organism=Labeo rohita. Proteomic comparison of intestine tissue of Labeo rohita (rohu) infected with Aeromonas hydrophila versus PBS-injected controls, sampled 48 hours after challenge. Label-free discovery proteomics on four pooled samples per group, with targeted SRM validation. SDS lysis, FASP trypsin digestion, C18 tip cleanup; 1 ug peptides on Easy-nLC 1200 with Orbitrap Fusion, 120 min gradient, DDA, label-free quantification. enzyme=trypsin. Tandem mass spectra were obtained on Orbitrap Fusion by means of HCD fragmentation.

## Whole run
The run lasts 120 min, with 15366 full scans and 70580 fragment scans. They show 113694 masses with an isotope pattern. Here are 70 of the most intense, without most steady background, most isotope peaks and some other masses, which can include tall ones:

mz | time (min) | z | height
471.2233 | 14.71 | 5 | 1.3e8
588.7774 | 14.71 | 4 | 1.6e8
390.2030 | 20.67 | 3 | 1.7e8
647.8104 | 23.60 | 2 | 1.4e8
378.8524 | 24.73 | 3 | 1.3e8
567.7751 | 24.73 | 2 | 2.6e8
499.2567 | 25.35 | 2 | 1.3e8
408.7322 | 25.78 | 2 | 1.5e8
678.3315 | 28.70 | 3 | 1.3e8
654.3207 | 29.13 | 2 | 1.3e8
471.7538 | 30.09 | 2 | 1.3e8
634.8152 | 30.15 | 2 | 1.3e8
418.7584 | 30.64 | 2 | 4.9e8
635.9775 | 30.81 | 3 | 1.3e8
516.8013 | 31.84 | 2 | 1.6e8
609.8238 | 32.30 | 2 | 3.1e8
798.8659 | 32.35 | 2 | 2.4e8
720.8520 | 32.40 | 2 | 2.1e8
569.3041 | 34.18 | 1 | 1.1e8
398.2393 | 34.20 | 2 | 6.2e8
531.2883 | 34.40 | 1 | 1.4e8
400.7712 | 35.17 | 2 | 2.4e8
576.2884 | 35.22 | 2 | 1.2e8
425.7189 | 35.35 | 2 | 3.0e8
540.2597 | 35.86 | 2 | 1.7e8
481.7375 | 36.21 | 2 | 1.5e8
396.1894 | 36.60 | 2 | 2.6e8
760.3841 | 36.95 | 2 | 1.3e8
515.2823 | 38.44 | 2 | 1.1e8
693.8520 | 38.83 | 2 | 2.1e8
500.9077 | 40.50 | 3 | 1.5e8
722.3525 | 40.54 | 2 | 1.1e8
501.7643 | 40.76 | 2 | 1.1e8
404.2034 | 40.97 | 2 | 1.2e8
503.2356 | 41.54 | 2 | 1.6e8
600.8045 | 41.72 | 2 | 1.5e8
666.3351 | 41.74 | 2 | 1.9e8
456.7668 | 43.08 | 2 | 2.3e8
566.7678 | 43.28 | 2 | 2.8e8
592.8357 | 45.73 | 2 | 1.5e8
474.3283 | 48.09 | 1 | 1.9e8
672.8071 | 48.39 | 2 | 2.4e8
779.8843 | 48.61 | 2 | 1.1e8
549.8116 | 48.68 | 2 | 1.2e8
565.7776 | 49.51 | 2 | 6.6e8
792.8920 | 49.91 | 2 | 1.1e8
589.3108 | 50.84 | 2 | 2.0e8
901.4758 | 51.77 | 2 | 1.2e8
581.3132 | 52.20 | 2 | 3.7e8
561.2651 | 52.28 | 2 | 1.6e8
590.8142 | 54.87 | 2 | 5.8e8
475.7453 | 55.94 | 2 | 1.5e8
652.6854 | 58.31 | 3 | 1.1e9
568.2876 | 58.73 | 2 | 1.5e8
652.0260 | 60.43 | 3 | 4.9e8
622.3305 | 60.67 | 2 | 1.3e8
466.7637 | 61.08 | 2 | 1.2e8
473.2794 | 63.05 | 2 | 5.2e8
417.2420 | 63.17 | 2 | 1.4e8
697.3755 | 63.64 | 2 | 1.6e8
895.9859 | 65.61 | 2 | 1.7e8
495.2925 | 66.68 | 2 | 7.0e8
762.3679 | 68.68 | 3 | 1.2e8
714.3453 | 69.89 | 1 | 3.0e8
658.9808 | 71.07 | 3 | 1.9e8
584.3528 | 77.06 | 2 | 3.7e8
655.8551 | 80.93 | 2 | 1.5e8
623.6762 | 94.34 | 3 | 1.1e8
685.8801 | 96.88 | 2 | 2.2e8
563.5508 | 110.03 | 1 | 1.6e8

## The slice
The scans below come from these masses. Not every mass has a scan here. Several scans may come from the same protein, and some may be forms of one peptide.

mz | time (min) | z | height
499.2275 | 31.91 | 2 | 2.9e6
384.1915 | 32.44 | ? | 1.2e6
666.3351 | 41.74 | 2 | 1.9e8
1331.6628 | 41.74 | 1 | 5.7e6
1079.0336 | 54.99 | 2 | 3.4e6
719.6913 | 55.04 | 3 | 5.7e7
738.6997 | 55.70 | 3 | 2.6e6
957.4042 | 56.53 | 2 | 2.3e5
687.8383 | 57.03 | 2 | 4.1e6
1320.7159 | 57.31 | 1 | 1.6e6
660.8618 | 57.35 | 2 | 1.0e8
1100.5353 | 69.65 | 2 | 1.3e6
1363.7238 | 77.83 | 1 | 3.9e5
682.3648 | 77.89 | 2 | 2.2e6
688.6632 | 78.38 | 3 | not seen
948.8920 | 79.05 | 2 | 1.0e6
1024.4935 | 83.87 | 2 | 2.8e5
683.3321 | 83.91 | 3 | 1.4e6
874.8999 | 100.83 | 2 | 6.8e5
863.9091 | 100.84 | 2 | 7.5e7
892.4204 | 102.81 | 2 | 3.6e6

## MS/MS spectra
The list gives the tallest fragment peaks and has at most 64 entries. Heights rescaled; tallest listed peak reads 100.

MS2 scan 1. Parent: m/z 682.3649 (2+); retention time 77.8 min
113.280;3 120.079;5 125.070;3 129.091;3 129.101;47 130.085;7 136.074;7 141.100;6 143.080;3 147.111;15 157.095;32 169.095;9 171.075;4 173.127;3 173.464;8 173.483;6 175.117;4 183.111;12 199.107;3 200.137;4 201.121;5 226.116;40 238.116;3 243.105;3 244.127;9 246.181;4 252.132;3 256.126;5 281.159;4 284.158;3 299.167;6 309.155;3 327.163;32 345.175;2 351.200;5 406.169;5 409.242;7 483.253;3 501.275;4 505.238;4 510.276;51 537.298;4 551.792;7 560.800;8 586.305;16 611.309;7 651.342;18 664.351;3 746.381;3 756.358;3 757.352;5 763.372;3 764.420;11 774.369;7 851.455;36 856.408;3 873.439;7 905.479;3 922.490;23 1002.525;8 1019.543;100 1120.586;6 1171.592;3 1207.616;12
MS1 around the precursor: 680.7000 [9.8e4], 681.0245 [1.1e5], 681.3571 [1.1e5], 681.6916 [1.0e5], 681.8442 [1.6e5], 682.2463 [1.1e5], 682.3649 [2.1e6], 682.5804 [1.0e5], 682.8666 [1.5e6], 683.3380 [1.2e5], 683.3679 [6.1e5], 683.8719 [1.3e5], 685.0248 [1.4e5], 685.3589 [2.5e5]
Identified fragments:
| m/z | ion |
|---|---|
| 147.111 | y1 +K |
| 246.181 | y2 +V |
| 409.242 | y3 +Y |
| 537.298 | y4 +Q |
| 651.342 | y5 +N |
| 764.420 | y6 +I |
| 851.455 | y7 +S |
| 922.490 | y8 +A |
| 1019.543 | y9 +P |
| 510.276 | y9^2+ |
| 1120.586 | y10 +T |
| 560.800 | y10^2+ |
| 1207.616 | y11 +S |
| 157.095 | b1 +[+43.0058]-L |
| 244.127 | b2 +S |
| 345.175 | b3 +T |
| 130.085 | y1-NH3 |
| 905.479 | y8-NH3 |
| 1002.525 | y9-NH3 |
| 501.275 | y9-H2O^2+ |
| 551.792 | y10-H2O^2+ |
| 226.116 | b2-H2O |
| 327.163 | b3-H2O |
| 129.101 | a1 |
| 141.100 | internal PA-CO |
| 169.095 | internal PA |
| 173.127 | internal SI-CO |
| 183.111 | internal SI-H2O |
| 199.107 | internal TP |
| 201.121 | internal SI |
| 238.116 | internal PAS-H2O |
| 243.105 | internal NQ |
| 256.126 | internal PAS |
| 406.169 | internal NQY |
| 483.253 | internal PASIN |
| 505.238 | internal NQYV |
| 611.309 | internal PASINQ |
| 136.074 | imm Y |
Shortlist:
#1 [+43.0058]-LSTPASINQYVK (good, 90%)

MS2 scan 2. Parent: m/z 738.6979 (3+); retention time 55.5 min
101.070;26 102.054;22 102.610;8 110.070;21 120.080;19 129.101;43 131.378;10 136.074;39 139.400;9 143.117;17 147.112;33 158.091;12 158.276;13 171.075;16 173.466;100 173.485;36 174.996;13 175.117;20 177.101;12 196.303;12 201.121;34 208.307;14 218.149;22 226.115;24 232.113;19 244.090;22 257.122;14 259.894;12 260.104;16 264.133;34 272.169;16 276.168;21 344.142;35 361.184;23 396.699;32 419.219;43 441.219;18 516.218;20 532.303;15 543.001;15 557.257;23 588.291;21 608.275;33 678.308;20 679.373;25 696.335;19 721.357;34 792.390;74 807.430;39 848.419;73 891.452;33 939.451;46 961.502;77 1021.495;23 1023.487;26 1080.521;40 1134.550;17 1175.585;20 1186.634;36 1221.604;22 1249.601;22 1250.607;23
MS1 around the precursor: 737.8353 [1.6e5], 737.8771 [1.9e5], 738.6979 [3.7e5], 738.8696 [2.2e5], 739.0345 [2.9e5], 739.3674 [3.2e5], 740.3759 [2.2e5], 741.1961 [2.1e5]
Identified fragments:
| m/z | ion |
|---|---|
| 147.112 | y1 +K |
| 218.149 | y2 +A |
| 419.219 | y4 +NS |
| 532.303 | y5 +I |
| 679.373 | y6 +F |
| 807.430 | y7 +Q |
| 1023.487 | y9 +SE |
| 1080.521 | y10 +G |
| 608.275 | b5 |
| 721.357 | b6 +I |
| 361.184 | b6^2+ |
| 792.390 | b7 +A |
| 396.699 | b7^2+ |
| 891.452 | b8 +V |
| 1134.550 | b10 +NE |
| 129.101 | y1-H2O |
| 201.121 | y2-NH3 |
| 143.117 | a2 |
| 101.070 | imm Q |
| 102.054 | imm E |
| 110.070 | imm H |
| 120.080 | imm F |
Shortlist:
#1 LGEH[+57.0215]NIAVNEGSEQFINSAK (speculative, 35%)
#2 [+57.0215]-LGEHNIAVNEGSEQFINSAK (speculative, 25%)
#3 LGE[+57.0215]HNIAVNEGSEQFINSAK (speculative, 5%)
The peaks do not settle the modification site.

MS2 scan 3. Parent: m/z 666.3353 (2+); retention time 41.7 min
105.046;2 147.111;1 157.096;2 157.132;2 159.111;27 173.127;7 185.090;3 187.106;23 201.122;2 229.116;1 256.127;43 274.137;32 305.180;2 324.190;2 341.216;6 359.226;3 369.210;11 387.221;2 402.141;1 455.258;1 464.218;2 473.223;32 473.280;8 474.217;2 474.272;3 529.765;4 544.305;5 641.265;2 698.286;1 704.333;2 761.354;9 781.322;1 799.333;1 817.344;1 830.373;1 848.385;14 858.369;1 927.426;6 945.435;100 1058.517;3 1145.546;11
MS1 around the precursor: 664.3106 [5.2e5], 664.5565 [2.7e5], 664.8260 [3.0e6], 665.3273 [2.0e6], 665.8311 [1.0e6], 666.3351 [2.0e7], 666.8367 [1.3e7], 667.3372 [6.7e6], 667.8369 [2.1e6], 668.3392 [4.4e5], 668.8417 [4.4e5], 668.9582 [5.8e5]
Identified fragments:
| m/z | ion |
|---|---|
| 147.111 | y1 +K |
| 305.180 | y3 +GT |
| 544.305 | y6 +APA |
| 704.333 | y7 +C[+57.0215] |
| 761.354 | y8 +G |
| 848.385 | y9 +S |
| 945.435 | y10 +P |
| 473.223 | y10^2+ |
| 1058.517 | y11 +L |
| 529.765 | y11^2+ |
| 1145.546 | y12 +S |
| 187.106 | b2 +SV |
| 274.137 | b3 +S |
| 387.221 | b4 +L |
| 455.258 | y5-H2O |
| 830.373 | y9-H2O |
| 927.426 | y10-H2O |
| 464.218 | y10-H2O^2+ |
| 256.127 | b3-H2O |
| 369.210 | b4-H2O |
| 159.111 | a2 |
| 359.226 | a4 |
| 157.096 | internal PS-CO |
| 173.127 | internal SL-CO |
| 185.090 | internal PS |
| 201.122 | internal SL |
| 402.141 | internal PSGC[+57.0215] |
Shortlist:
#1 SVSLPSGC[+57.0215]APAGTK (firm, 99%)

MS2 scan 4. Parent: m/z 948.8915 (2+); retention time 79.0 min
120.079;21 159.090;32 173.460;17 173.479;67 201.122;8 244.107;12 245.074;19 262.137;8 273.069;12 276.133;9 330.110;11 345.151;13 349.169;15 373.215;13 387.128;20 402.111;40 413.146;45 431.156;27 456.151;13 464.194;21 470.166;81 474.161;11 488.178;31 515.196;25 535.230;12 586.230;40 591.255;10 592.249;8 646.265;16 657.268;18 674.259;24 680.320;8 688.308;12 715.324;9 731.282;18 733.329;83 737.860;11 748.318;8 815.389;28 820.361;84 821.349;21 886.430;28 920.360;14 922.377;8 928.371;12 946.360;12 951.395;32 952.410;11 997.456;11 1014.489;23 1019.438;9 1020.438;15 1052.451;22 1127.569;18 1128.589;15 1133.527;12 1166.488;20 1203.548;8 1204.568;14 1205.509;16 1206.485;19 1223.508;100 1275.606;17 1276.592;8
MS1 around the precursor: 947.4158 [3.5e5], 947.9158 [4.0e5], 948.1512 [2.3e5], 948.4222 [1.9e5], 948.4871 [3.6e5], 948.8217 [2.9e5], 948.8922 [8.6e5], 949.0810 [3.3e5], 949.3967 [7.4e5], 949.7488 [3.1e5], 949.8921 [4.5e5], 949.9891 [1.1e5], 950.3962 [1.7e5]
Identified fragments:
| m/z | ion |
|---|---|
| 262.137 | y2 +DK |
| 349.169 | y3 +S |
| 464.194 | y4 +D |
| 535.230 | y5 +A |
| 733.329 | y7 +PT |
| 820.361 | y8 +S |
| 951.395 | y9 +M |
| 1052.451 | y10 +T |
| 1166.488 | y11 +N |
| 1223.508 | y12 +G |
| 330.110 | b3 +C[+39.9949]SV |
| 431.156 | b4 +T |
| 488.178 | b5 +G |
| 674.259 | b6 +W |
| 731.282 | b7 +G |
| 946.360 | b9 +NT |
| 715.324 | y7-H2O |
| 1205.509 | y12-H2O |
| 1206.485 | y12-NH3 |
| 413.146 | b4-H2O |
| 470.166 | b5-H2O |
| 201.122 | internal VT |
| 244.107 | internal GW |
| 345.151 | internal TGW |
| 159.090 | imm W |
Shortlist:
#1 C[+39.9949]SVTGWGNTMSPTADSDK (fair, 70%)

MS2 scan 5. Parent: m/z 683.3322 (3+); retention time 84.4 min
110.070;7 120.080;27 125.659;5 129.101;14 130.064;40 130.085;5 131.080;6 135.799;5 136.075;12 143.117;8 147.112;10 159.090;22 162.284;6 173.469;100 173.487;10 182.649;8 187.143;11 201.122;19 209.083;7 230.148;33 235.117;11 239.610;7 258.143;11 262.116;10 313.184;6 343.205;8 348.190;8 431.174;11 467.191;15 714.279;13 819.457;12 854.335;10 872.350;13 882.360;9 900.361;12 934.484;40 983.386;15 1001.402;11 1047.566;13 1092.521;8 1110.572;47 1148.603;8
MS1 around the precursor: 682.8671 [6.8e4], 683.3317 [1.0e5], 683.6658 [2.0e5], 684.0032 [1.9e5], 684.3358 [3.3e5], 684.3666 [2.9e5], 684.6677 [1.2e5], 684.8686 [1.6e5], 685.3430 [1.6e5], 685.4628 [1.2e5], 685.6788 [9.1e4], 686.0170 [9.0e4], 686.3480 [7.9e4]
Identified fragments:
| m/z | ion |
|---|---|
| 147.112 | y1 +K |
| 187.143 | y3^2+ +LI |
| 819.457 | y7 |
| 934.484 | y8 +D |
| 1047.566 | y9 +I |
| 235.117 | b2 +HP |
| 714.279 | b6 |
| 900.361 | b7 +W |
| 1001.402 | b8 +T |
| 129.101 | y1-H2O |
| 130.085 | y1-NH3 |
| 983.386 | b8-H2O |
| 431.174 | internal IDSD |
| 110.070 | imm H |
| 136.075 | imm Y |
| 159.090 | imm W |
Shortlist:
#1 HPNYDSWTIDSDIMLIK (firm, 99%)

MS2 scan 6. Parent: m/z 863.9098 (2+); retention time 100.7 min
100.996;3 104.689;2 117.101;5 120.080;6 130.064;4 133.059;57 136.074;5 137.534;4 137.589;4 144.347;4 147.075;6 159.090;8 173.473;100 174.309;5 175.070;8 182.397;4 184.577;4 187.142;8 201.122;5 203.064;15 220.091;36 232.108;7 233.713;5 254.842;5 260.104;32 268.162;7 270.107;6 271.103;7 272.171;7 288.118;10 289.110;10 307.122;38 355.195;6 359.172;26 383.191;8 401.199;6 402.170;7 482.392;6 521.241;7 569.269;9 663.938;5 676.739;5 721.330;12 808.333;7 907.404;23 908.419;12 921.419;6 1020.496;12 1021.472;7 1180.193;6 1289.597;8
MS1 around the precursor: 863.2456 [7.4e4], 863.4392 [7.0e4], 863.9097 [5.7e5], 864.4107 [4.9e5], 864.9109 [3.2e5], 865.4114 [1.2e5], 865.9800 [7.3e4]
Identified fragments:
| m/z | ion |
|---|---|
| 133.059 | y1 +N |
| 220.091 | y2 +S |
| 307.122 | y3 +S |
| 260.104 | b2 +VC[+57.0215] |
| 359.172 | b3 +V |
| 721.330 | b6 +FSQ |
| 907.404 | b7 +W |
| 1020.496 | b8 +L |
| 203.064 | y2-NH3 |
| 289.110 | y3-H2O |
| 1289.597 | b11-H2O |
| 232.108 | a2 |
| 147.075 | internal SS-CO |
| 175.070 | internal SS |
| 201.122 | internal IS |
| 270.107 | internal ADT-H2O |
| 288.118 | internal ADT |
| 401.199 | internal LADT |
| 120.080 | imm F |
| 159.090 | imm W |
Shortlist:
#1 VC[+57.0215]VFSQWLADTISSN (firm, 99%)

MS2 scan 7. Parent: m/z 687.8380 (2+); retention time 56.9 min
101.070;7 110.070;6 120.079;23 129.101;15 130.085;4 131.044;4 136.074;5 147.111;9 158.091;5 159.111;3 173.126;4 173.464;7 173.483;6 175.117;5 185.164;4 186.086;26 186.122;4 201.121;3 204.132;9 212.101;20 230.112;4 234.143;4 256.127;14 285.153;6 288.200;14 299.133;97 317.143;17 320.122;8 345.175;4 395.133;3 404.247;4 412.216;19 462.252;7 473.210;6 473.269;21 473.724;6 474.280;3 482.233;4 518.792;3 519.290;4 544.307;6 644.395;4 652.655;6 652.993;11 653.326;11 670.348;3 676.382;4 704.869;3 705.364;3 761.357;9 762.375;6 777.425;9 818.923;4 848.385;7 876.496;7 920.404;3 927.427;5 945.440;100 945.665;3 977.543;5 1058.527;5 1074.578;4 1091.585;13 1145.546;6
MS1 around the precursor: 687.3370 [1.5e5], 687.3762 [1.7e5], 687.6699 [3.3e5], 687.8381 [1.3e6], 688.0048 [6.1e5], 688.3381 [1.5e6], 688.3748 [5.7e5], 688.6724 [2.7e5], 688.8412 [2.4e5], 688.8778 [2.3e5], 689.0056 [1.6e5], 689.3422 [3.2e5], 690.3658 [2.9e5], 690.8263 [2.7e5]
Against scan 3, this peptide measures about 43.01 Da heavier. Shared peaks include that scan's y1, y6, y8, y9, y10, y11 and y12. Moved by the same mass: scan 3's b2 to 230.112, b3 to 317.143.
Identified fragments:
| m/z | ion |
|---|---|
| 147.111 | y1 +K |
| 473.269 | y5 |
| 544.307 | y6 +A |
| 761.357 | y8 +GC[+57.0215] |
| 848.385 | y9 +S |
| 945.440 | y10 +P |
| 1058.527 | y11 +L |
| 1145.546 | y12 +S |
| 131.044 | b1 +[+43.0058]-S |
| 230.112 | b2 +V |
| 317.143 | b3 +S |
| 129.101 | y1-H2O |
| 130.085 | y1-NH3 |
| 927.427 | y10-H2O |
| 212.101 | b2-H2O |
| 299.133 | b3-H2O |
| 412.216 | b4-H2O |
| 653.326 | b7-H2O |
| 173.126 | internal SL-CO |
| 201.121 | internal SL |
Shortlist:
#1 [+43.0058]-SVSLPSGC[+57.0215]APAGTK (good, 90%)

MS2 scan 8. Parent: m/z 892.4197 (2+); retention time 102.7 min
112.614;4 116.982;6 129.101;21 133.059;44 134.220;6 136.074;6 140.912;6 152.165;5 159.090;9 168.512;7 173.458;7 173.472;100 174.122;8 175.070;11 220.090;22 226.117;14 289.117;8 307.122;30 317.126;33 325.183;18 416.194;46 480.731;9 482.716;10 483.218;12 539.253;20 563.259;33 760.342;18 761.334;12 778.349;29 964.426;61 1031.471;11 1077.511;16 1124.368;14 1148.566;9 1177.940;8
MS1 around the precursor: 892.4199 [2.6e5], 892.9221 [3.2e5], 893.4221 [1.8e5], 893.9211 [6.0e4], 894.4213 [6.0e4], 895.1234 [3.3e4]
Against scan 6, this peptide measures about 57.02 Da heavier. The peaks in common include scan 6's y1, y2 and y3. Moved by the same mass: scan 6's b2 to 317.126, b3 to 416.194, b6 to 778.349, b7 to 964.426, b8 to 1077.511.
Identified fragments:
| m/z | ion |
|---|---|
| 133.059 | y1 +N |
| 220.090 | y2 +S |
| 307.122 | y3 +S |
| 317.126 | b2 +[+57.0215]-VC[+57.0215] |
| 416.194 | b3 +V |
| 563.259 | b4 +F |
| 778.349 | b6 +SQ |
| 964.426 | b7 +W |
| 1077.511 | b8 +L |
| 760.342 | b6-H2O |
| 129.101 | a1 |
| 175.070 | internal SS |
| 159.090 | imm W |
Shortlist:
#1 [+57.0215]-VC[+57.0215]VFSQWLADTISSN (good, 90%)

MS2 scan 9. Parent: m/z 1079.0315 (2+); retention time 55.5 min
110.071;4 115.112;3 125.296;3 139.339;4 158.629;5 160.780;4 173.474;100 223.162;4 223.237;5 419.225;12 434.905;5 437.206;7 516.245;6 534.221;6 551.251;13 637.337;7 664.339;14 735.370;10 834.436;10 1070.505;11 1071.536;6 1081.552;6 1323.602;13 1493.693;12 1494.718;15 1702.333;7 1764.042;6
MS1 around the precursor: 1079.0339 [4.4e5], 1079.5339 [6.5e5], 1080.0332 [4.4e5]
Identified fragments:
| m/z | ion |
|---|---|
| 419.225 | y4 |
| 1323.602 | y12 |
| 1493.693 | y14 +AV |
| 437.206 | b4 |
| 551.251 | b5 +N |
| 664.339 | b6 +I |
| 735.370 | b7 +A |
| 834.436 | b8 +V |
| 534.221 | b5-NH3 |
| 1070.505 | prec-NH3^2+ |
| 110.071 | imm H |
Shortlist:
#1 LGEHNIAVNEGSEQFINSAK (good, 90%)

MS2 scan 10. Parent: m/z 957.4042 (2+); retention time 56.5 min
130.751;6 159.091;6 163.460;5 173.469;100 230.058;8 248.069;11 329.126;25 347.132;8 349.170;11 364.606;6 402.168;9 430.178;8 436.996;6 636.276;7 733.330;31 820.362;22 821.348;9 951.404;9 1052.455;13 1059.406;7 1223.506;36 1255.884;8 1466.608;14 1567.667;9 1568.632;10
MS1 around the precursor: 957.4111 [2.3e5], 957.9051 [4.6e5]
Identified fragments:
| m/z | ion |
|---|---|
| 349.170 | y3 +SDK |
| 636.276 | y6 +TAD |
| 733.330 | y7 +P |
| 820.362 | y8 +S |
| 951.404 | y9 +M |
| 1052.455 | y10 +T |
| 1223.506 | y12 +GN |
| 1466.608 | y14 +GW |
| 1567.667 | y15 +T |
| 248.069 | b2 +C[+57.0215]S |
| 347.132 | b3 +V |
| 230.058 | b2-H2O |
| 329.126 | b3-H2O |
| 430.178 | b4-H2O |
| 159.091 | imm W |
Shortlist:
#1 C[+57.0215]SVTGWGNTMSPTADSDK (firm, 99%)

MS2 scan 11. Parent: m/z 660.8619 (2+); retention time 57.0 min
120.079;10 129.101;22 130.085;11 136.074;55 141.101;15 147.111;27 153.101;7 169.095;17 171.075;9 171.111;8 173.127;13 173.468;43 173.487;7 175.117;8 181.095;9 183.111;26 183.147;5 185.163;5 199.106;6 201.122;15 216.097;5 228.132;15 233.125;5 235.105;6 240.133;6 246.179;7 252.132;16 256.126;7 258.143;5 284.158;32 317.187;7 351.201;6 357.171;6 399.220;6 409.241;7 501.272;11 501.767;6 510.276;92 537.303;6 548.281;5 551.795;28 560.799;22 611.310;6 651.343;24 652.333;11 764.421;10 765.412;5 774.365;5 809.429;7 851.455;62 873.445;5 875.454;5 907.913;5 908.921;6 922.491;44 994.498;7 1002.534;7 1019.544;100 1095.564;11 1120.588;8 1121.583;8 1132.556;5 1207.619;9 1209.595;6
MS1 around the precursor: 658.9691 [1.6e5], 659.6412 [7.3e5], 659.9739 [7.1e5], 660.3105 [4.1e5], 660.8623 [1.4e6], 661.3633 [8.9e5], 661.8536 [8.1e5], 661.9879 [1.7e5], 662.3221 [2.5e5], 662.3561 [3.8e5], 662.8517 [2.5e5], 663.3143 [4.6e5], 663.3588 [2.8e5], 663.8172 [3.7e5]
Relative to scan 1, this peptide measures about 43.01 Da lighter. The peaks in common include scan 1's y6, y7, y8, y9, y9^2+, y10, y10^2+ and y11. Shifted by that mass: scan 1's b2 to 201.122.
Identified fragments:
| m/z | ion |
|---|---|
| 147.111 | y1 +K |
| 246.179 | y2 +V |
| 409.241 | y3 +Y |
| 537.303 | y4 +Q |
| 651.343 | y5 +N |
| 764.421 | y6 +I |
| 851.455 | y7 +S |
| 922.491 | y8 +A |
| 1019.544 | y9 +P |
| 510.276 | y9^2+ |
| 1120.588 | y10 +T |
| 560.799 | y10^2+ |
| 1207.619 | y11 +S |
| 201.122 | b2 +LS |
| 399.220 | b4 +TP |
| 129.101 | y1-H2O |
| 130.085 | y1-NH3 |
| 501.272 | y9-H2O^2+ |
| 501.767 | y9-NH3^2+ |
| 551.795 | y10-H2O^2+ |
| 183.111 | b2-H2O |
| 284.158 | b3-H2O |
| 173.127 | a2 |
| 141.101 | internal PA-CO |
| 169.095 | internal PA |
| 171.111 | internal TP-CO |
| 181.095 | internal TP-H2O |
| 199.106 | internal TP |
| 228.132 | internal IN |
| 256.126 | internal PAS |
| 357.171 | internal STPA |
| 611.310 | internal PASINQ |
| 136.074 | imm Y |
| 1121.583 | y10 M+1 |
Shortlist:
#1 LSTPASINQYVK (firm, 99%)

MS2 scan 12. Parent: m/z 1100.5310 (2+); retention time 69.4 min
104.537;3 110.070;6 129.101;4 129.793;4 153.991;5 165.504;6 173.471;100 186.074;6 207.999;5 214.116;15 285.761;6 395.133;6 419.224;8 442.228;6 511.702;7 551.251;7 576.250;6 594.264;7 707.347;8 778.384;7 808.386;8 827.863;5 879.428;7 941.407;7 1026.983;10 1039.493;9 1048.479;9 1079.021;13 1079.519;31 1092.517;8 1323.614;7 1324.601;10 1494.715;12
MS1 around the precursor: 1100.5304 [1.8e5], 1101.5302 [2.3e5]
Identified fragments:
| m/z | ion |
|---|---|
| 419.224 | y4 |
| 1323.614 | y12 |
| 214.116 | b2 +[+43.0058]-LG |
| 594.264 | b5 +EHN |
| 707.347 | b6 +I |
| 778.384 | b7 +A |
| 576.250 | b5-H2O |
| 129.101 | a1 |
| 110.070 | imm H |
Shortlist:
#1 [+43.0058]-LGEHNIAVNEGSEQFINSAK (speculative, 35%)

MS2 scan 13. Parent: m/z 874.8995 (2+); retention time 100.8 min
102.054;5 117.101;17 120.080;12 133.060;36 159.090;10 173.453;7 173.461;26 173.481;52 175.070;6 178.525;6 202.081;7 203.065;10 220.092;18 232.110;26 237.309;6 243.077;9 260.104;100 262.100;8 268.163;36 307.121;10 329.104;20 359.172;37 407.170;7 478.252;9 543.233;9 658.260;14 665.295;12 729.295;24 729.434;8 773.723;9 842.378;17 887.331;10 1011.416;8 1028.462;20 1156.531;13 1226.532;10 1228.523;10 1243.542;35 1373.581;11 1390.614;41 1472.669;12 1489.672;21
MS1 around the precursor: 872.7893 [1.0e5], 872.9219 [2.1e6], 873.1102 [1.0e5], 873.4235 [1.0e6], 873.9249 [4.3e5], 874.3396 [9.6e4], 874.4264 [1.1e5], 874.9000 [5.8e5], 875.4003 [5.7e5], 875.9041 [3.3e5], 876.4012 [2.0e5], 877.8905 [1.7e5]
Relative to scan 6, the neutral mass is about 21.98 Da heavier. Shared peaks include that scan's b2, b3, y1, y2 and y3.
Identified fragments:
| m/z | ion |
|---|---|
| 133.060 | y1 +N |
| 220.092 | y2 +S |
| 307.121 | y3 +S |
| 658.260 | y6 +D[+21.9819]TI |
| 729.295 | y7 +A |
| 842.378 | y8 +L |
| 1028.462 | y9 +W |
| 1243.542 | y11 +SQ |
| 1390.614 | y12 +F |
| 1489.672 | y13 +V |
| 260.104 | b2 +VC[+57.0215] |
| 359.172 | b3 +V |
| 1228.523 | b10 |
| 202.081 | y2-H2O |
| 203.065 | y2-NH3 |
| 1226.532 | y11-NH3 |
| 1373.581 | y12-NH3 |
| 1472.669 | y13-NH3 |
| 232.110 | a2 |
| 175.070 | internal SS |
| 407.170 | internal C[+57.0215]VF |
| 120.080 | imm F |
| 159.090 | imm W |
Shortlist:
#1 VC[+57.0215]VFSQWLADTISSN with a sodium ion in place of a proton (+21.982 Da); the site is not settled (good, 90%)

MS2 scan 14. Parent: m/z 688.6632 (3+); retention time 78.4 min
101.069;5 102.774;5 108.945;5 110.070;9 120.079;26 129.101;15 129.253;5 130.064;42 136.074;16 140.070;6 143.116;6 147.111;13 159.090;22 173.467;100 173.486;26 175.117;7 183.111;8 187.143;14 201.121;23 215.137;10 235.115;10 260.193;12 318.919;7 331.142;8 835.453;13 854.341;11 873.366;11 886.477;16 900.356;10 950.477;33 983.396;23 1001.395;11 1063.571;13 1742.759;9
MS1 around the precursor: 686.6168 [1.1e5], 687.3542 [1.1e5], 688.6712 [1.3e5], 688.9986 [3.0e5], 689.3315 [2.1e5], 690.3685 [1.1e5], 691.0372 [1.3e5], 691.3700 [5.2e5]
Compared with scan 5, this peptide measures about 15.99 Da heavier. The peaks in common include that scan's b2, b7, b8, y1 and y3^2+. Shifted by that mass: that scan's y7 to 835.453, y8 to 950.477, y9 to 1063.571.
Identified fragments:
| m/z | ion |
|---|---|
| 147.111 | y1 +K |
| 260.193 | y2 +I |
| 187.143 | y3^2+ +L |
| 835.453 | y7 |
| 950.477 | y8 +D |
| 1063.571 | y9 +I |
| 235.115 | b2 +HP |
| 900.356 | b7 |
| 1001.395 | b8 +T |
| 129.101 | y1-H2O |
| 886.477 | y8-CH4SO |
| 983.396 | b8-H2O |
| 110.070 | imm H |
| 136.074 | imm Y |
| 159.090 | imm W |
Shortlist:
#1 HPNYDSWTIDSDIM[+15.9949]LIK (firm, 99%)

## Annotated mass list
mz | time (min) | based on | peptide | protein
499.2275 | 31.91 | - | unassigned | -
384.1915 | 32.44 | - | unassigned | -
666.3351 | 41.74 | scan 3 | SVSLPSGC[+57.0215]APAGTK | trypsin (A0A498LRA4)
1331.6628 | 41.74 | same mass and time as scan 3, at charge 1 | SVSLPSGC[+57.0215]APAGTK | trypsin (A0A498LRA4)
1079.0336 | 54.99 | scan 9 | LGEHNIAVNEGSEQFINSAK | trypsin (A0A498LRA4)
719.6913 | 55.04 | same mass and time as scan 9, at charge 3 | LGEHNIAVNEGSEQFINSAK | trypsin (A0A498LRA4)
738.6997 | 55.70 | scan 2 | LGEH[+57.0215]NIAVNEGSEQFINSAK (only a guess) | trypsin (A0A498LRA4), if the peptide is right
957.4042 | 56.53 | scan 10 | C[+57.0215]SVTGWGNTMSPTADSDK | trypsin (A0A498LRA4)
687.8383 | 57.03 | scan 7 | [+43.0058]-SVSLPSGC[+57.0215]APAGTK | trypsin (A0A498LRA4)
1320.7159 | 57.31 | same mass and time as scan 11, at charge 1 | LSTPASINQYVK | trypsin (A0A498LRA4)
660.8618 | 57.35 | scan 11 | LSTPASINQYVK | trypsin (A0A498LRA4)
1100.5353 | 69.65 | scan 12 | [+43.0058]-LGEHNIAVNEGSEQFINSAK (only a guess) | trypsin (A0A498LRA4), if the peptide is right
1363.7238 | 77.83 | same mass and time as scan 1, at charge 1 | [+43.0058]-LSTPASINQYVK | trypsin (A0A498LRA4)
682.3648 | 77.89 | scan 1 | [+43.0058]-LSTPASINQYVK | trypsin (A0A498LRA4)
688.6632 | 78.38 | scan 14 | HPNYDSWTIDSDIM[+15.9949]LIK | trypsin (A0A498LRA4)
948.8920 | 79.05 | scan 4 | C[+39.9949]SVTGWGNTMSPTADSDK (uncertain) | trypsin (A0A498LRA4), if the peptide is right
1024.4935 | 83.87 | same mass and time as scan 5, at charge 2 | HPNYDSWTIDSDIMLIK | trypsin (A0A498LRA4)
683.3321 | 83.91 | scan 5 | HPNYDSWTIDSDIMLIK | trypsin (A0A498LRA4)
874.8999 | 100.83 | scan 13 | VC[+57.0215]VFSQWLADTISSN + a sodium ion in place of a proton (+21.982 Da) (site open) | trypsin (A0A498LRA4)
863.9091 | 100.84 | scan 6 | VC[+57.0215]VFSQWLADTISSN | trypsin (A0A498LRA4)
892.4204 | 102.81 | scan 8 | [+57.0215]-VC[+57.0215]VFSQWLADTISSN | trypsin (A0A498LRA4)

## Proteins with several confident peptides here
- Scans 1, 3, 5, 6, 7, 8, 9, 10, 11, 13 and 14: 6 peptides of trypsin (ROHU_005031, A0A498LRA4). These scans cover residues 70-89, 93-153 and 228-242 of its 242 residues. Scans 2, 4 and 12 may belong here too.